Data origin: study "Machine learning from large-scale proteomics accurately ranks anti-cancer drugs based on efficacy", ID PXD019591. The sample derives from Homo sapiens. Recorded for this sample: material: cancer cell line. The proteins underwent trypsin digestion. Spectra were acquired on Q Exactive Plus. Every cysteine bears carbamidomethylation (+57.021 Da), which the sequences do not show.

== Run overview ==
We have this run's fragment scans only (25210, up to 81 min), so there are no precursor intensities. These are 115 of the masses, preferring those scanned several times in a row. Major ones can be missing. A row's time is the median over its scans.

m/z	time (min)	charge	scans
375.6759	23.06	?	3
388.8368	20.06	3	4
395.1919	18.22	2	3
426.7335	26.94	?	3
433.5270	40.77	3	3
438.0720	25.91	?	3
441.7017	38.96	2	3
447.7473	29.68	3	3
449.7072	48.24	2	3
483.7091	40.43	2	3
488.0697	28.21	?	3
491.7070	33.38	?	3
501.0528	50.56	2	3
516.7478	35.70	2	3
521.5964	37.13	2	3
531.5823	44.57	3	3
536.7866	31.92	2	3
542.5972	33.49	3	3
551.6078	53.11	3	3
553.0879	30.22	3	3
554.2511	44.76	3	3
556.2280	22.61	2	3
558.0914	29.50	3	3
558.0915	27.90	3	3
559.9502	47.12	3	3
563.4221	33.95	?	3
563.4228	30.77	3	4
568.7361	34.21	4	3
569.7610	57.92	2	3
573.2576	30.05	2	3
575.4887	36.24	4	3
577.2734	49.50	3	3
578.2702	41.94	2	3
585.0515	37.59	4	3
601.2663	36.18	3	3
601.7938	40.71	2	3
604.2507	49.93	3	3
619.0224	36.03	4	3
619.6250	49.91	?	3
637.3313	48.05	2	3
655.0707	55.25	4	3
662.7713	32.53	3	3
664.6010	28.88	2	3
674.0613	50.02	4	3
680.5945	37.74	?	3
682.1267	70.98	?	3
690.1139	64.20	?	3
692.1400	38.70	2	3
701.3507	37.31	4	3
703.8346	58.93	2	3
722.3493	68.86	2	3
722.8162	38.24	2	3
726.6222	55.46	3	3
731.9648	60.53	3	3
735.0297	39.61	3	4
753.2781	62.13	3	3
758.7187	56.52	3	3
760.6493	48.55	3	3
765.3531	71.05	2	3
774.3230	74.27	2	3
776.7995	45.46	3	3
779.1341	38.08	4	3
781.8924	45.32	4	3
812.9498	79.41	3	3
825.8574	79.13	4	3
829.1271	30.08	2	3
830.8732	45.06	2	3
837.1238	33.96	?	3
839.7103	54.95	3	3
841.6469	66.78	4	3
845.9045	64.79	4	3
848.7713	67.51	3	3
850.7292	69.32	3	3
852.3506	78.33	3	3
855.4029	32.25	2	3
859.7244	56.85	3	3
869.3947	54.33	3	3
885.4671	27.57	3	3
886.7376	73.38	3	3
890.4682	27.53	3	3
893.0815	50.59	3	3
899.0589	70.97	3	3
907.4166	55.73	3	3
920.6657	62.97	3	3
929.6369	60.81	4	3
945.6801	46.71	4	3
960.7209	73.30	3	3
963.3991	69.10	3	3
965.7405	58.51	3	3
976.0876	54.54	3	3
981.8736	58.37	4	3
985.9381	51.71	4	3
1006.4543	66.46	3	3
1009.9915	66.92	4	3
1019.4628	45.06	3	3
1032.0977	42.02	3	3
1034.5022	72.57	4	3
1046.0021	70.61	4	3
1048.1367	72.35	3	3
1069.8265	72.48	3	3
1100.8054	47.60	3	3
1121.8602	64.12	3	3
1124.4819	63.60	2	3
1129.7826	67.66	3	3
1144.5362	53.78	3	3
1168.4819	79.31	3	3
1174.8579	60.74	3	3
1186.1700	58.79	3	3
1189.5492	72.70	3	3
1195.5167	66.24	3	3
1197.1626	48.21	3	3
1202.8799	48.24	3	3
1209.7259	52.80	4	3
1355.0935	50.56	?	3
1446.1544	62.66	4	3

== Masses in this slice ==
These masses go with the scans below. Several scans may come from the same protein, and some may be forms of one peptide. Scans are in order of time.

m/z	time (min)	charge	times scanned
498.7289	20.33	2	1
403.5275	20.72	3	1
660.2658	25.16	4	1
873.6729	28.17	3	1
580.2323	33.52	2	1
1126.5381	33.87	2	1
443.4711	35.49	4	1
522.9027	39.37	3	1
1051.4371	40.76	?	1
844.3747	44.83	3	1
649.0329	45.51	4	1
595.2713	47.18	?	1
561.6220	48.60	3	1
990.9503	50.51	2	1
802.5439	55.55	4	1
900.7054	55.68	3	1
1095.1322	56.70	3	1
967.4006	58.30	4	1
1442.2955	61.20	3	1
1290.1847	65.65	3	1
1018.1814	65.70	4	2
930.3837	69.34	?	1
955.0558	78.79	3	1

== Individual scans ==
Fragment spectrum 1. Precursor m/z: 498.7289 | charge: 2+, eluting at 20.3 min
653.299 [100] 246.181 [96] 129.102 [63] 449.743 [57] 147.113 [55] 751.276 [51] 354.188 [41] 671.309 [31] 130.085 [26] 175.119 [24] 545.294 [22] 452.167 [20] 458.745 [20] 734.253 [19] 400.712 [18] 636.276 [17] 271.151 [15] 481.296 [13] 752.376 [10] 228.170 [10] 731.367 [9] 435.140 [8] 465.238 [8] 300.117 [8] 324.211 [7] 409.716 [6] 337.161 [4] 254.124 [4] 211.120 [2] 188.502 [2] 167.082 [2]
Putative peptide: NRT[Phospho]PSDVK (prob. 98%)
Source protein: Acidic leucine-rich nuclear phosphoprotein 32 family member A (ANP32A, P39687) (or a close relative)
Peak assignments: {"y1-H2O": 129.10, "y1-NH3": 130.09, "y1": 147.11, "y2-H2O": 228.17, "y2": 246.18, "b2-NH3": 254.12, "b2": 271.15, "internal PSD": 300.12, "b3-H3PO4": 354.19, "b3-NH3": 435.14, "parent-H3PO4(2+)": 449.74, "b3": 452.17, "y5": 545.29, "b6-H3PO4": 653.30, "b6-NH3": 734.25, "b6": 751.28, "b7-H3PO4": 752.38}

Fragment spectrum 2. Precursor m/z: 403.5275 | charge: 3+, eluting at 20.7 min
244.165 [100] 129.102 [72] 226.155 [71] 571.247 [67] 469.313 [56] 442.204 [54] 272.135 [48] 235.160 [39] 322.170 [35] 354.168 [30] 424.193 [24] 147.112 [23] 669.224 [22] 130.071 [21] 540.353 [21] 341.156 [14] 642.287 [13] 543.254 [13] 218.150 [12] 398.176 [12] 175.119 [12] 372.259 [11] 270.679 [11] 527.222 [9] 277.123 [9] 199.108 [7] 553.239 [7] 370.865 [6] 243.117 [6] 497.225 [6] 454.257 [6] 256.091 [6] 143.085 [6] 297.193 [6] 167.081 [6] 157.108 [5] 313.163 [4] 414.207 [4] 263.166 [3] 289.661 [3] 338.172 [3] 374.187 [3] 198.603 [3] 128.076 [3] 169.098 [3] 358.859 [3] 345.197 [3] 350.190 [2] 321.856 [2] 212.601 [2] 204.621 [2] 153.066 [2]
Putative peptide: RDS[Phospho]TEAPKPK (prob. 85%) or RDST[Phospho]EAPKPK (prob. 10%)
The doubt is over which residue is modified.
Source protein: Integrator complex subunit 1 (INTS1, Q8N201)
Peak assignments, taking the likeliest candidate: {"y1-H2O": 129.10, "y1": 147.11, "internal AP": 169.10, "y2-H2O": 226.16, "y4(2+)": 235.16, "y2": 244.17, "y5(2+)": 270.68, "b2": 272.14, "internal APK": 297.19, "b3-H3PO4": 341.16, "parent-H3PO4(3+)": 370.87, "y3": 372.26, "b4-H3PO4": 442.20, "y4": 469.31, "y5": 540.35, "b5-H3PO4": 571.25, "b6-H3PO4": 642.29, "b5": 669.22}

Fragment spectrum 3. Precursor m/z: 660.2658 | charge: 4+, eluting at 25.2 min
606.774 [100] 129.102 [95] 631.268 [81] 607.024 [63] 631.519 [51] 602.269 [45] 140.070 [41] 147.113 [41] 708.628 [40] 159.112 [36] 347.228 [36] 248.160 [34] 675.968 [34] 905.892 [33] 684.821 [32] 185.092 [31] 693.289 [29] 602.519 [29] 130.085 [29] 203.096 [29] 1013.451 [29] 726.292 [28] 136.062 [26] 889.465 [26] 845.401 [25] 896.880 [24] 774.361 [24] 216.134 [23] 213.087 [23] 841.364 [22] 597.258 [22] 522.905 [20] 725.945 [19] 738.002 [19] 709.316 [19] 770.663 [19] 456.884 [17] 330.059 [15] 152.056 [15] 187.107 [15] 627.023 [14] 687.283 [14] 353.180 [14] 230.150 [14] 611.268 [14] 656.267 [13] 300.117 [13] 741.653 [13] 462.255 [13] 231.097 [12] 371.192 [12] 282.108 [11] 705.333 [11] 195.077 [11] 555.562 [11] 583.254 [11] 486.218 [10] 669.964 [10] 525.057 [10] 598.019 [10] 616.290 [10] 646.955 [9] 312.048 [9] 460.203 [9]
Putative peptide: ETSVS[Phospho]KEDTDHEEKAS[Phospho]NEDVTK (prob. 45%) or ETS[Phospho]VSKEDTDHEEKAS[Phospho]NEDVTK (prob. 35%) or ETSVSKEDT[Phospho]DHEEKAS[Phospho]NEDVTK (prob. 10%)
The doubt is over which residue is modified.
Source protein: PC4 and SFRS1-interacting protein (PSIP1, O75475)
Peak assignments, taking the likeliest candidate: {"y1-H2O": 129.10, "y1-NH3": 130.09, "y1": 147.11, "b2-H2O": 213.09, "y2-H2O": 230.15, "b2": 231.10, "y2": 248.16, "b3-H2O": 300.12, "y3": 347.23, "y4": 462.26, "b5-H3PO4": 486.22, "y11-H3PO4(2+)": 616.29, "y12-H3PO4(2+)": 684.82, "y6": 705.33, "y7-H3PO4": 774.36, "y8-H3PO4": 845.40}

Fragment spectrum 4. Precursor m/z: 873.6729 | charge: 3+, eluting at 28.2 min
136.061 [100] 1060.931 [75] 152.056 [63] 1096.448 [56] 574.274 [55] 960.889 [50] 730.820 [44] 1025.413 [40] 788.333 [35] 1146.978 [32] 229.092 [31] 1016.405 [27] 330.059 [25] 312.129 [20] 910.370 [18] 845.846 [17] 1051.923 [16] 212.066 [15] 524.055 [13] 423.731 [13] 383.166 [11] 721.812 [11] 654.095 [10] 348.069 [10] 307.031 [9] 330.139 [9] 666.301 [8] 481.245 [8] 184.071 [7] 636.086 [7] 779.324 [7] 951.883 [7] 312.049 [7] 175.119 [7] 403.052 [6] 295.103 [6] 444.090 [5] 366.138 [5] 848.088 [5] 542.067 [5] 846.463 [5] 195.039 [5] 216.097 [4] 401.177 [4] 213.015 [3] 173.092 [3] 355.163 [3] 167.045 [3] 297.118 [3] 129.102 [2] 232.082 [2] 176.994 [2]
Putative peptide: NNTAAETEDDES[Phospho]DGEDRGGGTSGVR (prob. 99%)
Source protein: a variant or close relative of Nipped-B-like protein (NIPBL, Q6KC79)
Peak assignments: {"internal TA": 173.09, "y1": 175.12, "b2-NH3": 212.07, "internal NT": 216.10, "b2": 229.09, "b3-H2O": 312.13, "b3": 330.14, "b4-H2O": 383.17, "b4": 401.18, "y9(2+)": 423.73, "y10(2+)": 481.25, "y12(2+)": 574.27, "y14-H3PO4(2+)": 666.30, "y15-H3PO4(2+)": 730.82, "y16-H3PO4(2+)": 788.33, "y17-H3PO4(2+)": 845.85, "y18-H3PO4(2+)": 910.37, "y19-H3PO4(2+)": 960.89, "y20-H3PO4(2+)": 1025.41, "y21-H3PO4(2+)": 1060.93, "y22-H3PO4(2+)": 1096.45, "y23-H3PO4(2+)": 1146.98}

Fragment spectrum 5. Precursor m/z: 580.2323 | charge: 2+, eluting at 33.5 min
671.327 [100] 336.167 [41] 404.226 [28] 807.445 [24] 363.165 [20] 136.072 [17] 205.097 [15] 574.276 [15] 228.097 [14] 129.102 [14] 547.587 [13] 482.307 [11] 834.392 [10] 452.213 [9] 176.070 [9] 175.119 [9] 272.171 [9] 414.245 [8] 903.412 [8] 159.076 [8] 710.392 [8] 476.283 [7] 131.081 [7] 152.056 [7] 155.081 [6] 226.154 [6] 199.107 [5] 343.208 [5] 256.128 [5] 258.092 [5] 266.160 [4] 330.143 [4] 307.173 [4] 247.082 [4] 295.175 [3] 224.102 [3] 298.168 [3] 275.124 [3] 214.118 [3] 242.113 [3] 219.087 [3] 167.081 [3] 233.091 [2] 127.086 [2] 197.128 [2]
Putative peptide: SAS[Phospho]YPCAAPR (prob. 99%)
Source protein: Autophagy-related protein 9A (ATG9A, Q7Z3C6)
Peak assignments: {"a2": 131.08, "b2": 159.08, "y1": 175.12, "b3-H3PO4": 228.10, "internal PC": 258.09, "y2": 272.17, "y6(2+)": 336.17, "y3": 343.21, "y4": 414.25, "y8-H3PO4(2+)": 452.21, "y5": 574.28, "y6": 671.33, "y7": 834.39, "y8-H3PO4": 903.41}

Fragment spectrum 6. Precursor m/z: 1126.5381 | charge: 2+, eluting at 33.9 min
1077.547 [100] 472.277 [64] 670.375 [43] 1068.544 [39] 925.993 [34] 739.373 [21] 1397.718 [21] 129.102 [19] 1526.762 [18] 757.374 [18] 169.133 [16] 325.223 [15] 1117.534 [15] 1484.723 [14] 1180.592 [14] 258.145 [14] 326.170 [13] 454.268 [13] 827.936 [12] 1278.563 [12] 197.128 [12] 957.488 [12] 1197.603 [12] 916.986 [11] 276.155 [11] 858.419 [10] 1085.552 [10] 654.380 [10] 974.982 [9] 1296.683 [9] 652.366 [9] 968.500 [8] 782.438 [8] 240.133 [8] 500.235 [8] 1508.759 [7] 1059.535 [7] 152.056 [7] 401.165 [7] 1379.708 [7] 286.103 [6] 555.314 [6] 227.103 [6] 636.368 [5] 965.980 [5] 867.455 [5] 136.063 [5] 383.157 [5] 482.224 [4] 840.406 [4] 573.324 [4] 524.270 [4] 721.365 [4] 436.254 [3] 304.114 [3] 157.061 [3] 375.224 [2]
Putative peptide: SSEPVKETVQTTQS[Phospho]PTPVEK (prob. 95%)
Source protein: SR-related and CTD-associated factor 8 (SCAF8, Q9UPN6)
Peak assignments: {"y1-H2O": 129.10, "b2-H2O": 157.06, "internal PV-CO": 169.13, "internal PV": 197.13, "internal EP": 227.10, "y2-H2O": 258.15, "y2": 276.16, "b3-H2O": 286.10, "b3": 304.11, "internal PVK": 325.22, "internal EPV": 326.17, "y3": 375.22, "b4-H2O": 383.16, "b4": 401.17, "y4-H2O": 454.27, "y4": 472.28, "b5-H2O": 482.22, "b5": 500.24, "internal PTPVE": 524.27, "y5-H2O": 555.31, "y5": 573.32, "y6-H2O": 652.37, "internal PVKETV": 654.38, "y6": 670.38, "b7": 757.37, "y15-H3PO4(2+)": 827.94, "b8-H2O": 840.41, "b8": 858.42, "y8-H3PO4": 867.46, "y17-H3PO4(2+)": 925.99, "b9": 957.49, "y17-H2O(2+)": 965.98, "y9-H3PO4": 968.50, "y17(2+)": 974.98, "parent-H3PO4(2+)": 1077.55, "b10": 1085.55, "parent-H2O(2+)": 1117.53, "y11-H3PO4": 1197.60, "y11-NH3": 1278.56, "y12-H3PO4": 1296.68, "b14-H3PO4": 1484.72, "y14-H3PO4": 1526.76}

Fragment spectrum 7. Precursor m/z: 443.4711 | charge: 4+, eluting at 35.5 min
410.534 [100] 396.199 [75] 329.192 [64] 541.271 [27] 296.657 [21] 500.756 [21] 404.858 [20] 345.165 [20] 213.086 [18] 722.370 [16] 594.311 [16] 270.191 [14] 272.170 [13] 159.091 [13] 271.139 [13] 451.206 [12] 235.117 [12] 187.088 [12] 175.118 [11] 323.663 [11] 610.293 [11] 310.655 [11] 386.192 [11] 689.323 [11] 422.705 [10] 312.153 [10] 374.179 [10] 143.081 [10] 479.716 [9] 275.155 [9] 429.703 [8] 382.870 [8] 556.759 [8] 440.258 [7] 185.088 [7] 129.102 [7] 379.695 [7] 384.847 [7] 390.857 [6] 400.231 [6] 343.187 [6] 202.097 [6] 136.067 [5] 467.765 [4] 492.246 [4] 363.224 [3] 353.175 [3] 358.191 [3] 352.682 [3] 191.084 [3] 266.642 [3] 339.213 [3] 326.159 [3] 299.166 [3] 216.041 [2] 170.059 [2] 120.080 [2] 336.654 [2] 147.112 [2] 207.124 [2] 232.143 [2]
Putative peptide: RLSTS[Phospho]PDVIQGHQPR (prob. 60%) or RLS[Phospho]TSPDVIQGHQPR (prob. 20%) or RLST[Phospho]SPDVIQGHQPR (prob. 5%)
The doubt is over which residue is modified.
Source protein: Ubiquitin-conjugating enzyme E2 J1 (UBE2J1, Q9Y385)
Peak assignments, taking the likeliest candidate: {"y1": 175.12, "b2": 270.19, "y2": 272.17, "b3-H2O": 339.21, "y6-NH3(2+)": 353.18, "y10(3+)": 382.87, "y3": 400.23, "b4-H2O": 440.26, "y8(2+)": 467.77, "y5": 594.31, "y6": 722.37}

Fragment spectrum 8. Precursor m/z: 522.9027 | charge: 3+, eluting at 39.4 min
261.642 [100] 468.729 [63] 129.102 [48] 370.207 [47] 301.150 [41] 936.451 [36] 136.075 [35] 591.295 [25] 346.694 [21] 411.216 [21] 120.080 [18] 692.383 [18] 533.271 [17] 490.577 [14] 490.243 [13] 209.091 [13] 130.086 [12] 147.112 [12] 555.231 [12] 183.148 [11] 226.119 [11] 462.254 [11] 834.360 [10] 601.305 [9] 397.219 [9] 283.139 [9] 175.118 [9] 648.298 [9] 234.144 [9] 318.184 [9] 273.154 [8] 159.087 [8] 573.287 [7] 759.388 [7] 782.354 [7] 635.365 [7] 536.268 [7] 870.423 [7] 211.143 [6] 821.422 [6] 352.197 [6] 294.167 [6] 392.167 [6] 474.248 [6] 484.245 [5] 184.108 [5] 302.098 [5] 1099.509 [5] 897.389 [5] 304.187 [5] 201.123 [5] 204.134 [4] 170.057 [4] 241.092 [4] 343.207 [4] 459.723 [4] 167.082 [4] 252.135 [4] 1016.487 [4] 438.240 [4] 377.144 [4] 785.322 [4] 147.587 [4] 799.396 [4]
Putative peptide: HRLDLGEDYPS[Phospho]GK (prob. 99%)
Source protein: ATP-dependent RNA helicase DHX15 (DHX15, O43143)
Peak assignments: {"y1-H2O": 129.10, "y1-NH3": 130.09, "imm(Y)": 136.08, "y1": 147.11, "b2(2+)": 147.59, "y2": 204.13, "b4(2+)": 261.64, "y3-H3PO4": 273.15, "b2": 294.17, "internal GED": 302.10, "b5(2+)": 318.18, "b6(2+)": 346.69, "y4-H3PO4": 370.21, "b7(2+)": 411.22, "b8-H2O(2+)": 459.72, "b8(2+)": 468.73, "parent-H3PO4(3+)": 490.24, "parent-H3PO4(3+) isotope": 490.58, "y5-H3PO4": 533.27, "b5": 635.37, "y6-H3PO4": 648.30, "b6": 692.38, "b7": 821.42, "y8-H3PO4": 834.36, "b8": 936.45, "b9": 1099.51}

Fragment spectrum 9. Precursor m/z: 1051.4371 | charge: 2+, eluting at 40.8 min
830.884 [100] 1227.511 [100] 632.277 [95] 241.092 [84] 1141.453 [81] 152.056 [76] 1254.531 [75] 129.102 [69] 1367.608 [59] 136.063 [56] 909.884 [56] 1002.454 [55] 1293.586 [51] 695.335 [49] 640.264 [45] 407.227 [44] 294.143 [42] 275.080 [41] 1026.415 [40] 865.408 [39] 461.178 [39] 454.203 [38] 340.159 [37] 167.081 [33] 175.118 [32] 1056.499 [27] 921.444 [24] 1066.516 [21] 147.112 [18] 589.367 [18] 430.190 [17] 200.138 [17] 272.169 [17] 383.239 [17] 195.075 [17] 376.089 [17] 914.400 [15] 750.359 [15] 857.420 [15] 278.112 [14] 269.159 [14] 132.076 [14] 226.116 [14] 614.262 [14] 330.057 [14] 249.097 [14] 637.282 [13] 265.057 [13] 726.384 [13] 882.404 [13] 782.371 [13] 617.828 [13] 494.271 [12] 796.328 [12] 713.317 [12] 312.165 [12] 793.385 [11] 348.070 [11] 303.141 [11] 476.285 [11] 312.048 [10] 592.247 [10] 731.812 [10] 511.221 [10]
Putative peptide: NCPS[Phospho]PVLIDCPHPNCNK (prob. 99%)
Source protein: Zinc finger protein 609 (ZNF609, O15014)
Peak assignments: {"y1-H2O": 129.10, "y1": 147.11, "b2": 275.08, "internal PS[Phospho]PV": 461.18, "y5": 632.28, "b6-H3PO4": 637.28, "b7-H3PO4": 750.36, "y13(2+)": 782.37, "y15-H3PO4(2+)": 865.41, "y15(2+)": 914.40, "parent-H3PO4(2+)": 1002.45, "y8": 1026.42, "y9": 1141.45, "y10": 1254.53, "y11": 1367.61}

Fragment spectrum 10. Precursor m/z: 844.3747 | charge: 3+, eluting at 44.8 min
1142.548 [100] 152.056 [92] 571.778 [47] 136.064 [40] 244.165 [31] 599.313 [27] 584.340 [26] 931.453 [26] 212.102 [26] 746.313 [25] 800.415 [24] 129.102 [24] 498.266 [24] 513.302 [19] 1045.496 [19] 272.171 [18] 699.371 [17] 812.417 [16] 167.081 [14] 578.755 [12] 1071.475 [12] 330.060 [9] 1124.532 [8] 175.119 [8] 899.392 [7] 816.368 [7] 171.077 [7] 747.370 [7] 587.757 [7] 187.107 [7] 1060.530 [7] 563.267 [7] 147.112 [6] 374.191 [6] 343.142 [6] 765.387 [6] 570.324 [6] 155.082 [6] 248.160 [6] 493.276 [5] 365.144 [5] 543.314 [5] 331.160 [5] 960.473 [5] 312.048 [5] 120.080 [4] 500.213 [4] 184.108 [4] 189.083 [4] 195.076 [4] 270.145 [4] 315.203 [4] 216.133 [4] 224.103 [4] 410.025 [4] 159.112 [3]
Putative peptide: VSKS[Phospho]PS[Phospho]PASTSTVPNMTDAPTAPK (prob. 60%) or VSKS[Phospho]PSPASTS[Phospho]TVPNMTDAPTAPK (prob. 10%) or VSKSPS[Phospho]PASTS[Phospho]TVPNMTDAPTAPK (prob. 5%) or another sequence or form (prob. 25%)
The doubt is over which residue is modified.
Source protein: Little elongation complex subunit 2 (ICE2, Q659A1), if the peptide is right
Peak assignments, taking the likeliest candidate: {"y1-H2O": 129.10, "y1": 147.11, "a2": 159.11, "internal PN-CO": 184.11, "b2": 187.11, "internal PN": 212.10, "internal SK": 216.13, "y2": 244.17, "internal APT": 270.15, "b3": 315.20, "internal PNM": 343.14, "y5": 513.30, "y11-NH3(2+)": 563.27, "y11(2+)": 571.78, "y6": 584.34, "y7": 699.37, "y8": 800.42, "b8-H3PO4": 816.37, "y9": 931.45, "y10": 1045.50, "y11-H2O": 1124.53, "y11": 1142.55}

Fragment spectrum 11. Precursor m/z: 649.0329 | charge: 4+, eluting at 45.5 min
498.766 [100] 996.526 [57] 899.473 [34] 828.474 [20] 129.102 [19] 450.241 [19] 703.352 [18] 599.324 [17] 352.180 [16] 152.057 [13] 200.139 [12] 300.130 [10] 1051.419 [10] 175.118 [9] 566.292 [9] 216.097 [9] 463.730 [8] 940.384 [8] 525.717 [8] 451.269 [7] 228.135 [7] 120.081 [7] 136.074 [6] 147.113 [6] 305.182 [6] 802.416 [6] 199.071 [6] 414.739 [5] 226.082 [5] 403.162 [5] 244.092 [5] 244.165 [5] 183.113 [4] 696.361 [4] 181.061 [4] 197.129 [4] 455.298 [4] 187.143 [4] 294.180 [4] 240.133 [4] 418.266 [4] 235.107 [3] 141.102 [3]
Putative peptide: NEDS[Phospho]DEDEEKGAVVPPVHDIYR (prob. 90%)
Source protein: Cleavage stimulation factor subunit 3 (CSTF3, Q12996)
Peak assignments: {"imm(Y)": 136.07, "y1": 175.12, "internal VP": 197.13, "a2": 216.10, "b2-H2O": 226.08, "internal GAV": 228.14, "b2": 244.09, "internal VPP": 294.18, "y5(2+)": 352.18, "y7(2+)": 450.24, "y3": 451.27, "y8(2+)": 498.77, "y4": 566.29, "y5": 703.35, "y6": 802.42, "y7": 899.47, "y8": 996.53}

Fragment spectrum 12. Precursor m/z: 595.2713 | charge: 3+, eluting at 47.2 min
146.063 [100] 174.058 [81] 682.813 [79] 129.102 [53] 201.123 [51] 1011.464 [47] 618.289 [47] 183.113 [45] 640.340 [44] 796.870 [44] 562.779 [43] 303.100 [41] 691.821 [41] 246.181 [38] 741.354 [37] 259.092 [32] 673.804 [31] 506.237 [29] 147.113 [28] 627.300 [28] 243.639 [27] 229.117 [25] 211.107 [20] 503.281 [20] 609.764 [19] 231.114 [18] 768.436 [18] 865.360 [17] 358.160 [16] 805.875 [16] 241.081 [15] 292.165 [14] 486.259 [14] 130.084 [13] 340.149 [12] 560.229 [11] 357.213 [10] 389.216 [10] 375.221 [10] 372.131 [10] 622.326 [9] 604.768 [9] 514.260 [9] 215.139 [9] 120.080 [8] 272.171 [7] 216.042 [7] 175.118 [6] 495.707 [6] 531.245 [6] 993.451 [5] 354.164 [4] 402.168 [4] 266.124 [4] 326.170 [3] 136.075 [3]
Putative peptide: [Acetyl]-MEVEEIY[Phospho]KHQEVK (prob. 99%)
Source protein: Mast cell-expressed membrane protein 1 (MCEMP1, Q8IX19)
Peak assignments: {"y1-H2O": 129.10, "y1-NH3": 130.08, "imm(Y)": 136.08, "a1": 146.06, "y1": 147.11, "b1": 174.06, "internal EV-CO": 201.12, "internal EV-H2O": 211.11, "imm(Y(ph))": 216.04, "internal EV": 229.12, "internal EE-H2O": 241.08, "y2": 246.18, "internal EE": 259.09, "internal HQ": 266.12, "b2": 303.10, "internal EVE-H2O": 340.15, "y3-H2O": 357.21, "internal EVE": 358.16, "internal Y[Phospho]K": 372.13, "y3": 375.22, "b3": 402.17, "y4-NH3": 486.26, "y4": 503.28, "y7(2+)": 506.24, "y8(2+)": 562.78, "y9-H2O(2+)": 618.29, "y5-H2O": 622.33, "y9(2+)": 627.30, "y5": 640.34, "y10-H2O(2+)": 682.81, "y10(2+)": 691.82, "y11(2+)": 741.35, "y6": 768.44, "y12-H2O(2+)": 796.87, "y12(2+)": 805.88, "y7-H2O": 993.45, "y7": 1011.46}

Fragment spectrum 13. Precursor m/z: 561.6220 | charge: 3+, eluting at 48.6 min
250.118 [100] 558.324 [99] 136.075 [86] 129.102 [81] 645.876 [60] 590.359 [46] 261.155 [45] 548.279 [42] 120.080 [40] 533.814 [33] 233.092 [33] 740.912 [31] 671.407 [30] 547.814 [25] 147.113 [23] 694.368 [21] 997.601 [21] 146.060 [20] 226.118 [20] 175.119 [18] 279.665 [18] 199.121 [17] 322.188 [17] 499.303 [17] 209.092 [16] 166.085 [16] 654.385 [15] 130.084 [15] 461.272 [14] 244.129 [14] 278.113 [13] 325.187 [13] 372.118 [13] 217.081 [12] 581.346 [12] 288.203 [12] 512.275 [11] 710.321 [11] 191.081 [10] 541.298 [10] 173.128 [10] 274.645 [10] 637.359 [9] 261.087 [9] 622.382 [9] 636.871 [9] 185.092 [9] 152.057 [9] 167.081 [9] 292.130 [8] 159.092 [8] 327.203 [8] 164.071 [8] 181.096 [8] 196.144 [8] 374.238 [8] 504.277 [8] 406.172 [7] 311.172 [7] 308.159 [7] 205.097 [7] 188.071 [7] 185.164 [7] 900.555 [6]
Putative peptide: NYQLS[Phospho]PTKLPSINK (prob. 99%)
Source protein: Nibrin (NBN, O60934)
Peak assignments: {"y1-H2O": 129.10, "y1-NH3": 130.08, "imm(Y)": 136.08, "y1": 147.11, "internal PS-H2O": 167.08, "internal PS": 185.09, "y2-NH3": 244.13, "a2": 250.12, "b2-NH3": 261.09, "y2": 261.16, "b2": 278.11, "y5(2+)": 279.67, "internal YQ": 292.13, "y6-H2O(2+)": 327.20, "y3": 374.24, "b3": 406.17, "y4": 461.27, "y9(2+)": 499.30, "y10-H3PO4(2+)": 533.81, "y5-NH3": 541.30, "y5": 558.32, "y11-H3PO4(2+)": 590.36, "y6-NH3": 654.39, "y6": 671.41, "y12-H2O(2+)": 694.37, "y8": 900.56, "y9": 997.60}

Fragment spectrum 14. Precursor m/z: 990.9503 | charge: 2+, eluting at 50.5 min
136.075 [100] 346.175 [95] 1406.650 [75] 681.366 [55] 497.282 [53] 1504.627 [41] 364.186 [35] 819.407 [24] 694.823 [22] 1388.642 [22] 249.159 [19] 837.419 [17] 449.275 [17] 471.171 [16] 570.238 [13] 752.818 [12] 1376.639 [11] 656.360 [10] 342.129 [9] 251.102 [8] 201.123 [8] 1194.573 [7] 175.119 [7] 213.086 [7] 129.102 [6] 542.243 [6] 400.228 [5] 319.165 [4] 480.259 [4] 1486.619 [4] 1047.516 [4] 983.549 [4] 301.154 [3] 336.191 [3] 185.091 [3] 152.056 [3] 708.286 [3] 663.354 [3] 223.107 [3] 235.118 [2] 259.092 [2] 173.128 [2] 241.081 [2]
Putative peptide: ISYIPDEEVSS[Phospho]PSPPQR (prob. 75%) or ISYIPDEEVS[Phospho]SPSPPQR (prob. 20%)
The doubt is over which residue is modified.
Source protein: Insulin-like growth factor 2 mRNA-binding protein 2 (IGF2BP2, Q9Y6M1)
Peak assignments, taking the likeliest candidate: {"imm(Y)": 136.08, "a2": 173.13, "y1": 175.12, "internal PS": 185.09, "b2": 201.12, "internal PD": 213.09, "internal SY-CO": 223.11, "internal EE-H2O": 241.08, "internal SY": 251.10, "internal EE": 259.09, "a3": 336.19, "internal PDE": 342.13, "b3-H2O": 346.18, "b3": 364.19, "y3": 400.23, "internal PDEE": 471.17, "y4-NH3": 480.26, "y4": 497.28, "internal PDEEV": 570.24, "y6-H2O": 663.35, "y6": 681.37, "y13(2+)": 752.82, "y8-H3PO4": 837.42, "y11-H3PO4": 1194.57, "y13-H3PO4": 1406.65, "y13-H2O": 1486.62, "y13": 1504.63}

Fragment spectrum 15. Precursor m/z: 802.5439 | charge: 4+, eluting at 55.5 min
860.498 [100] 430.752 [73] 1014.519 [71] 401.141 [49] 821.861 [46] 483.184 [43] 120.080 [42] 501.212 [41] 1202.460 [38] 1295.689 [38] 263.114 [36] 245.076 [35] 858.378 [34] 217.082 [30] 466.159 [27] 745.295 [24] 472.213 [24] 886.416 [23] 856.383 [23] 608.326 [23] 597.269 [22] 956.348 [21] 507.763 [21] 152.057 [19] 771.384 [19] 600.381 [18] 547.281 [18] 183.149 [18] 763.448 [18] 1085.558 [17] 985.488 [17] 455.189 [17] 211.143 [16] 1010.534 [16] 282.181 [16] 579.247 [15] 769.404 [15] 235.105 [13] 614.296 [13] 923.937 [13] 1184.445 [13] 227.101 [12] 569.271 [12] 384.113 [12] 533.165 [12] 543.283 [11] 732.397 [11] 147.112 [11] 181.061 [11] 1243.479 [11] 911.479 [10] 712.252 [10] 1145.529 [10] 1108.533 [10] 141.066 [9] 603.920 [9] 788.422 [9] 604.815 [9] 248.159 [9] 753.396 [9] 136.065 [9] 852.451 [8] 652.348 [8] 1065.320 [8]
Putative peptide: DEVFHTDQDDPS[Phospho]S[Phospho]S[Phospho]DDEGMPYTRPVK (prob. 20%) or DEVFHT[Phospho]DQDDPS[Phospho]SS[Phospho]DDEGMPYTRPVK (prob. 10%) or DEVFHT[Phospho]DQDDPS[Phospho]S[Phospho]SDDEGMPYTRPVK (prob. 10%) or DEVFHT[Phospho]DQDDPSS[Phospho]S[Phospho]DDEGMPYTRPVK (prob. 10%) or another sequence or form (prob. 50%)
The doubt is over which residue is modified.
Source protein: WD repeat-containing protein 44 (WDR44, Q5JSH3), if the peptide is right
Peak assignments, taking the likeliest candidate: {"imm(F)": 120.08, "y1": 147.11, "a2": 217.08, "b2": 245.08, "y7(2+)": 430.75, "internal FHTD": 501.21, "y5": 600.38, "y6": 763.45, "y7": 860.50, "b10-H2O": 1184.45, "b10": 1202.46}

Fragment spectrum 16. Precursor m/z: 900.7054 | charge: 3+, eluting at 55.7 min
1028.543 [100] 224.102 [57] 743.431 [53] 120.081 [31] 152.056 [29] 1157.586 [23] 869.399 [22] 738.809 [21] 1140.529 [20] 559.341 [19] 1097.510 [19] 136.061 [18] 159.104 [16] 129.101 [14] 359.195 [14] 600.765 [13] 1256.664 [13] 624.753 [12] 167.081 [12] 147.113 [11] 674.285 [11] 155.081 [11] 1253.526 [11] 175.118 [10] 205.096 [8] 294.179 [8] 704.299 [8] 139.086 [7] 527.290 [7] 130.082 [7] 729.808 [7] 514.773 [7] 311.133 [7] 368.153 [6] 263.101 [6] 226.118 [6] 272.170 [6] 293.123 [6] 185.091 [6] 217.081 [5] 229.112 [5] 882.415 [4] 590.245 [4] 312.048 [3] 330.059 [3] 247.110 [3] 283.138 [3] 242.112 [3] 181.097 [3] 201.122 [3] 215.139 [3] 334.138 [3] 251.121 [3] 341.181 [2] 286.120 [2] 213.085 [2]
Putative peptide: S[Phospho]PGSGS[Phospho]QSSGWHEVEPGMPSPTTLK (prob. 25%) or S[Phospho]PGSGSQS[Phospho]SGWHEVEPGMPSPTTLK (prob. 20%) or S[Phospho]PGSGSQSS[Phospho]GWHEVEPGMPSPTTLK (prob. 15%) or SPGS[Phospho]GS[Phospho]QSSGWHEVEPGMPSPTTLK (prob. 10%) or another sequence or form (prob. 30%)
The doubt is over which residue is modified.
Source protein: Nuclear factor 1 A-type (NFIA, Q12857), if the peptide is right
Peak assignments, taking the likeliest candidate: {"y1-H2O": 129.10, "y1": 147.11, "internal PG": 155.08, "b2-H3PO4": 167.08, "internal PS": 185.09, "internal TL": 215.14, "b3-H3PO4": 224.10, "internal PGS": 242.11, "internal PGM": 286.12, "b4-H3PO4": 311.13, "b5-H3PO4": 368.15, "y10(2+)": 514.77, "y5": 559.34, "y7": 743.43, "y10": 1028.54, "y21-H3PO4(2+)": 1097.51, "y11": 1157.59, "y12": 1256.66}

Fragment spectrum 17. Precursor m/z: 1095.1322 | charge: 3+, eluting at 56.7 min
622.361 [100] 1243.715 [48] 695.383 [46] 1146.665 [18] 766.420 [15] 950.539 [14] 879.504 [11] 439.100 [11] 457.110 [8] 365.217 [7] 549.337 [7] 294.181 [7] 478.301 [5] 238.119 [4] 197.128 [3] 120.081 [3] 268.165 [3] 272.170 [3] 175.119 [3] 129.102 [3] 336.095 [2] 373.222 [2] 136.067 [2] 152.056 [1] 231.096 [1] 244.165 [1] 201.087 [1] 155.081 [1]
Putative peptide: AEPAS[Phospho]PDS[Phospho]PKGSS[Phospho]ETETEPPVALAPGPAPTR (prob. 25%) or AEPAS[Phospho]PDS[Phospho]PKGS[Phospho]SETETEPPVALAPGPAPTR (prob. 20%) or AEPAS[Phospho]PDS[Phospho]PKGSSET[Phospho]ETEPPVALAPGPAPTR (prob. 10%) or AEPAS[Phospho]PDSPKGS[Phospho]S[Phospho]ETETEPPVALAPGPAPTR (prob. 5%) or another sequence or form (prob. 40%)
The doubt is over which residue is modified.
Source protein: Steroid hormone receptor ERR1 (ESRRA, P11474), if the peptide is right
Peak assignments, taking the likeliest candidate: {"internal PG": 155.08, "y1": 175.12, "internal PV": 197.13, "b2": 201.09, "internal ET": 231.10, "internal PVA": 268.17, "internal PPV": 294.18, "internal PAS[Phospho]": 336.10, "internal PPVA": 365.22, "y3": 373.22, "internal PPVAL": 478.30, "internal PPVALA": 549.34, "y13(2+)": 622.36, "y7": 695.38, "y8": 766.42, "y9": 879.50, "y10": 950.54, "y12": 1146.67, "y13": 1243.72}

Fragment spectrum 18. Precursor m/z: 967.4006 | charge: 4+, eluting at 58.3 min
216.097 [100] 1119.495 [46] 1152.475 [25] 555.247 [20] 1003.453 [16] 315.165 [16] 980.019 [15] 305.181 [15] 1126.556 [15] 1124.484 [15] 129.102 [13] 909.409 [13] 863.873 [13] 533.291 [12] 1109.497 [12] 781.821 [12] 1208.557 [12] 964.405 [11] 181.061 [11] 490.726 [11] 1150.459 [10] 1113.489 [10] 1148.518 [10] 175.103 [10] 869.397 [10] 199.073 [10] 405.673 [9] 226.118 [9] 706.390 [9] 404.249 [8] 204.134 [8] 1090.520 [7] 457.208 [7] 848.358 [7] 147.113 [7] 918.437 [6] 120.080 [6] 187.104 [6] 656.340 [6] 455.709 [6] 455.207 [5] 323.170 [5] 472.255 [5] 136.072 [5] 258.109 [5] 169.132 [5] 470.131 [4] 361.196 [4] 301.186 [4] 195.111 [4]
Putative peptide: SQVPPFDSHEVAEVGFS[Phospho]S[Phospho]NDDEDKDDDVIEVTGK (prob. 40%) or SQVPPFDS[Phospho]HEVAEVGFS[Phospho]SNDDEDKDDDVIEVTGK (prob. 25%) or SQVPPFDS[Phospho]HEVAEVGFSS[Phospho]NDDEDKDDDVIEVTGK (prob. 20%)
The doubt is over which residue is modified.
Source protein: Helicase ARIP4 (RAD54L2, Q9Y4B4)
Peak assignments, taking the likeliest candidate: {"imm(F)": 120.08, "y1-H2O": 129.10, "y1": 147.11, "y2-NH3": 187.10, "b2-NH3": 199.07, "y2": 204.13, "b2": 216.10, "y3": 305.18, "b3": 315.17, "y4": 404.25, "internal PPFD": 457.21, "y5": 533.29, "b6": 656.34, "y10": 1090.52}

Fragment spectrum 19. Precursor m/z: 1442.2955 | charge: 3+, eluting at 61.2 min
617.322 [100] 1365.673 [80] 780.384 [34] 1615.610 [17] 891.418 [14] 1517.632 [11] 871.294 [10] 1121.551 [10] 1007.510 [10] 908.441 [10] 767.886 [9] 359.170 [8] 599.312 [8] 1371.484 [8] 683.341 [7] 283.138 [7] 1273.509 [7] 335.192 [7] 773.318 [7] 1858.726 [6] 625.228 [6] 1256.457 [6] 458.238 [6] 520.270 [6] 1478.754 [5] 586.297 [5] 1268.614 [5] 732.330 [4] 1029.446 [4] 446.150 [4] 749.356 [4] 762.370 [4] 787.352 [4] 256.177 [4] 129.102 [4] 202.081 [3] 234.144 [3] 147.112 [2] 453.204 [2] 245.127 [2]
Putative peptide: VRS[Phospho]SDMDQQEDMISGVENSNVSENDIPFNVQYPGQTSK (prob. 60%) or VRSS[Phospho]DMDQQEDMISGVENSNVSENDIPFNVQYPGQTSK (prob. 35%)
The doubt is over which residue is modified.
Source protein: Nipped-B-like protein (NIPBL, Q6KC79)
Peak assignments, taking the likeliest candidate: {"y1-H2O": 129.10, "y1": 147.11, "internal NS": 202.08, "y2": 234.14, "internal PF": 245.13, "b2": 256.18, "internal PGQ": 283.14, "y3": 335.19, "internal PFN": 359.17, "internal SEND": 446.15, "internal PFNV": 458.24, "y5": 520.27, "internal PFNVQ": 586.30, "y6-H2O": 599.31, "y6": 617.32, "b5": 625.23, "y12(2+)": 683.34, "internal PFNVQY": 749.36, "y7-H2O": 762.37, "b7-H3PO4": 773.32, "y7": 780.38, "b7": 871.29, "y8-NH3": 891.42, "y8": 908.44, "y9": 1007.51, "b9-H3PO4": 1029.45, "y10": 1121.55, "b10": 1256.46, "y11": 1268.61, "b11-H3PO4": 1273.51, "y12": 1365.67, "b11": 1371.48, "y13": 1478.75, "b13-H3PO4": 1517.63, "b13": 1615.61, "b16": 1858.73}

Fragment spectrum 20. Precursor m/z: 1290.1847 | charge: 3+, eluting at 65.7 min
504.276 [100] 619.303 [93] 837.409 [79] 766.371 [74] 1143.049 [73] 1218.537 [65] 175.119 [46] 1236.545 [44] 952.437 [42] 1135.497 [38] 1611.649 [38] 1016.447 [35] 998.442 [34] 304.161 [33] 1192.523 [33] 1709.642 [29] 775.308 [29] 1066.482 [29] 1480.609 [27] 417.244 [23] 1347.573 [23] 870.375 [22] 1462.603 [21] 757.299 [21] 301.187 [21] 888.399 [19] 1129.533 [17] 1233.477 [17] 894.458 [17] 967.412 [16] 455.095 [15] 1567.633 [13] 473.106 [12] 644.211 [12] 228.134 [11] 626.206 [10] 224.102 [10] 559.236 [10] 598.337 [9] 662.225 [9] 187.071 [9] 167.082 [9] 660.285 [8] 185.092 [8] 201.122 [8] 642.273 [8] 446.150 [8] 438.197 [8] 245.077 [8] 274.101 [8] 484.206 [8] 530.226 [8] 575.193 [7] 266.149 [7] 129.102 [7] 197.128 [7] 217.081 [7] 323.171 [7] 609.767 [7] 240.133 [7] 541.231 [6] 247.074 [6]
Putative peptide: LSGEGDTDLGALSNDGSDDGPSVMDETS[Phospho]NDAFDSLER (prob. 99%)
Source protein: Zinc finger protein 609 (ZNF609, O15014)
Peak assignments: {"internal PS-H2O": 167.08, "y1": 175.12, "internal PS": 185.09, "internal GE": 187.07, "b2": 201.12, "internal DT": 217.08, "b3-H2O": 240.13, "internal DE": 245.08, "internal MD": 247.07, "internal SGE": 274.10, "y2": 304.16, "y3": 417.24, "y4": 504.28, "internal PSVMD": 530.23, "b6-H2O": 541.23, "b6": 559.24, "y5": 619.30, "b7-H2O": 642.27, "b7": 660.29, "b8-H2O": 757.30, "y6": 766.37, "b8": 775.31, "y7": 837.41, "b9-H2O": 870.38, "b9": 888.40, "y8": 952.44, "b11-H2O": 998.44, "b11": 1016.45, "y9": 1066.48, "b12": 1129.53, "y10-H3PO4": 1135.50, "y10": 1233.48, "y11-H3PO4": 1236.55, "y13-H3PO4": 1480.61, "y14-H3PO4": 1611.65, "y14": 1709.64}

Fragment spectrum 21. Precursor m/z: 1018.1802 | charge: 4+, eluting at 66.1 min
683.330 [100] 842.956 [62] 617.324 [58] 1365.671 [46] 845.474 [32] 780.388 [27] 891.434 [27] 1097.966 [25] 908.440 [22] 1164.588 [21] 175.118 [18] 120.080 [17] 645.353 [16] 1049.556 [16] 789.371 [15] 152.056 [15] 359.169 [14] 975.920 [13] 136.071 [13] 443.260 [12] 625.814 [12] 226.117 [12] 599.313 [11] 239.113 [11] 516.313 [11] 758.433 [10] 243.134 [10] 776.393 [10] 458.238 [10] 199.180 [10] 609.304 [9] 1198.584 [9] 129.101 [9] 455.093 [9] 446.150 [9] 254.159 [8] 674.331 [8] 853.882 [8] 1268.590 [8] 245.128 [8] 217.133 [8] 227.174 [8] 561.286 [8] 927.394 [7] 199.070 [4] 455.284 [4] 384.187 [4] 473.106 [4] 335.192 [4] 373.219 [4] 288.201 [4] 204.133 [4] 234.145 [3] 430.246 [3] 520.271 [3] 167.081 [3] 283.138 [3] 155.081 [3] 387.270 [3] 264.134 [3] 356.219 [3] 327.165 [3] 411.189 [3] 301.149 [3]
Putative peptide: SSDMDQQEDMIS[Phospho]GVENSNVSENDIPFNVQYPGQTSK (prob. 15%) or SSDMDQQEDMISGVENS[Phospho]NVSENDIPFNVQYPGQTSK (prob. 10%) or S[Phospho]SDMDQQEDMISGVENSNVSENDIPFNVQYPGQTSK (prob. 10%) or SS[Phospho]DMDQQEDMISGVENSNVSENDIPFNVQYPGQTSK (prob. 10%) or another sequence or form (prob. 55%)
The doubt is over which residue is modified.
Source protein: Nipped-B-like protein (NIPBL, Q6KC79), if the peptide is right
Peak assignments, taking the likeliest candidate: {"imm(F)": 120.08, "y1-H2O": 129.10, "internal PG": 155.08, "internal PF-CO": 217.13, "y2": 234.15, "internal PF": 245.13, "internal PGQ": 283.14, "internal SNV": 301.15, "y3": 335.19, "internal PFN": 359.17, "internal PGQT": 384.19, "internal SEND": 446.15, "internal PFNV": 458.24, "y5": 520.27, "y10(2+)": 561.29, "y6-H2O": 599.31, "y6": 617.32, "y11-H2O(2+)": 625.81, "y12-H2O(2+)": 674.33, "y7": 780.39, "y8": 908.44, "y12": 1365.67}

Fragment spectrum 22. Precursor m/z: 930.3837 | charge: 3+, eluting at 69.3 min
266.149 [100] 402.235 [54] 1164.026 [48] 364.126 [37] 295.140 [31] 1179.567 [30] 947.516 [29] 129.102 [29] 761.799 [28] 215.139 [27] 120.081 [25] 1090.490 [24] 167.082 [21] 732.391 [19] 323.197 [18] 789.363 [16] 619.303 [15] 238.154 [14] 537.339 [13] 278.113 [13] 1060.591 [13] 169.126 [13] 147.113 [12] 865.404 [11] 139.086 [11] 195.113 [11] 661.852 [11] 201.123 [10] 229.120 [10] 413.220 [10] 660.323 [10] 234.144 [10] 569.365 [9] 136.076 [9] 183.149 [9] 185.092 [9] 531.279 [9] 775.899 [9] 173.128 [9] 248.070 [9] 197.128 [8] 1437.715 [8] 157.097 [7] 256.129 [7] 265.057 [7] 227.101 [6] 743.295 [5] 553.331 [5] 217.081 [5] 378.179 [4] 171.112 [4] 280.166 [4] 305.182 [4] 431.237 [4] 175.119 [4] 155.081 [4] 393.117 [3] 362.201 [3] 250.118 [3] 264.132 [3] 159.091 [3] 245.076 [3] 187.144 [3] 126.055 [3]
Putative peptide: S[Phospho]PVFSDEDS[Phospho]DLDFDISKLEQQSK (prob. 65%) or S[Phospho]PVFS[Phospho]DEDSDLDFDISKLEQQSK (prob. 30%)
The doubt is over which residue is modified.
Source protein: U3 small nucleolar ribonucleoprotein protein MPP10 (MPHOSPH10, O00566)
Peak assignments, taking the likeliest candidate: {"imm(F)": 120.08, "y1-H2O": 129.10, "y1": 147.11, "b2-H3PO4": 167.08, "y2": 234.14, "b2": 265.06, "b3-H3PO4": 266.15, "y3": 362.20, "b3": 364.13, "b4-H3PO4": 413.22, "y5": 619.30, "y11(2+)": 661.85, "y6": 732.39, "y13(2+)": 775.90, "y8": 947.52, "y9": 1060.59, "y12": 1437.72}

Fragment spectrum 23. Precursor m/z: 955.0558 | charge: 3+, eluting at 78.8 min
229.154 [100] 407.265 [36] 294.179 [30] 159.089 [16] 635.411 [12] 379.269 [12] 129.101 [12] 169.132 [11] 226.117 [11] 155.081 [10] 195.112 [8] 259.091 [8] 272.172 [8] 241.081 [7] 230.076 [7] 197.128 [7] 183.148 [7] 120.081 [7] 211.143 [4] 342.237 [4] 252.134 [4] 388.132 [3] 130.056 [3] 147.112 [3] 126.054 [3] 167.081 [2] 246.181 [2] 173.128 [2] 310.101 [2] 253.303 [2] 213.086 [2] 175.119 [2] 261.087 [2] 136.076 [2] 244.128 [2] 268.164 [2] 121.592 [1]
Putative peptide: DNMEEDNVEES[Phospho]EEEGPWEPPVLPI (prob. 60%) or another sequence or form (prob. 40%)
Source protein: Protein deacetylase HDAC6 (HDAC6, Q9UBN7), if the peptide is right
Peak assignments: {"imm(W)": 159.09, "y2-H2O": 211.14, "y2": 229.15, "b2": 230.08, "internal PPV": 294.18, "y3": 342.24, "internal PPVL": 407.27, "y6": 635.41}

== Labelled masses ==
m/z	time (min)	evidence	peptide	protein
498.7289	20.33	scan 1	NRT[Phospho]PSDVK	ANP32A (or a close relative)
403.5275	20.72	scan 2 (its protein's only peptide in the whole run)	RDS[Phospho]TEAPKPK (site uncertain)	INTS1 (rests on one peptide)
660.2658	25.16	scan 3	ETSVS[Phospho]KEDTDHEEKAS[Phospho]NEDVTK (site uncertain)	PSIP1
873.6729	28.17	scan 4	NNTAAETEDDES[Phospho]DGEDRGGGTSGVR	a variant or close relative of NIPBL
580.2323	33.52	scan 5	SAS[Phospho]YPCAAPR	ATG9A
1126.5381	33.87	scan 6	SSEPVKETVQTTQS[Phospho]PTPVEK	SCAF8
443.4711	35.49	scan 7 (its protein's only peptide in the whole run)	RLSTS[Phospho]PDVIQGHQPR (site uncertain)	UBE2J1 (rests on one peptide)
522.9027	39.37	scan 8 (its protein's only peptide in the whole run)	HRLDLGEDYPS[Phospho]GK	DHX15 (rests on one peptide)
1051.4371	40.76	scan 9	NCPS[Phospho]PVLIDCPHPNCNK	ZNF609
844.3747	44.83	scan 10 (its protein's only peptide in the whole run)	VSKS[Phospho]PS[Phospho]PASTSTVPNMTDAPTAPK (uncertain)	ICE2, if the peptide is right (rests on one peptide)
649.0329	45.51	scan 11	NEDS[Phospho]DEDEEKGAVVPPVHDIYR	CSTF3
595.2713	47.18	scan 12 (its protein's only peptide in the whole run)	[Acetyl]-MEVEEIY[Phospho]KHQEVK	MCEMP1 (rests on one peptide)
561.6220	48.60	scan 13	NYQLS[Phospho]PTKLPSINK	NBN
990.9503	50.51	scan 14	ISYIPDEEVSS[Phospho]PSPPQR (site uncertain)	IGF2BP2
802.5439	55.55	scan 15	DEVFHTDQDDPS[Phospho]S[Phospho]S[Phospho]DDEGMPYTRPVK (only a guess)	WDR44, if the peptide is right
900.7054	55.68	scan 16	S[Phospho]PGSGS[Phospho]QSSGWHEVEPGMPSPTTLK (only a guess)	NFIA, if the peptide is right
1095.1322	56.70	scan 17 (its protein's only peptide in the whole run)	AEPAS[Phospho]PDS[Phospho]PKGSS[Phospho]ETETEPPVALAPGPAPTR (only a guess)	ESRRA, if the peptide is right (rests on one peptide)
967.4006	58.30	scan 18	SQVPPFDSHEVAEVGFS[Phospho]S[Phospho]NDDEDKDDDVIEVTGK (site uncertain)	RAD54L2
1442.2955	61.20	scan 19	VRS[Phospho]SDMDQQEDMISGVENSNVSENDIPFNVQYPGQTSK (site uncertain)	NIPBL
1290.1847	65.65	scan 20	LSGEGDTDLGALSNDGSDDGPSVMDETS[Phospho]NDAFDSLER	ZNF609
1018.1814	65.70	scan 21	SSDMDQQEDMIS[Phospho]GVENSNVSENDIPFNVQYPGQTSK (only a guess)	NIPBL, if the peptide is right
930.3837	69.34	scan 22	S[Phospho]PVFSDEDS[Phospho]DLDFDISKLEQQSK (site uncertain)	MPHOSPH10
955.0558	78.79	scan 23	DNMEEDNVEES[Phospho]EEEGPWEPPVLPI (uncertain)	HDAC6, if the peptide is right

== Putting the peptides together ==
- Scans 4 and 19: 2 peptides of Nipped-B-like protein (NIPBL, Q6KC79) or of its close relatives. Scan 21 may belong here too.
- Scans 9 and 20: 2 peptides of Zinc finger protein 609 (ZNF609, O15014). These scans cover residues 488-504 and 593-629 of its 1411 residues.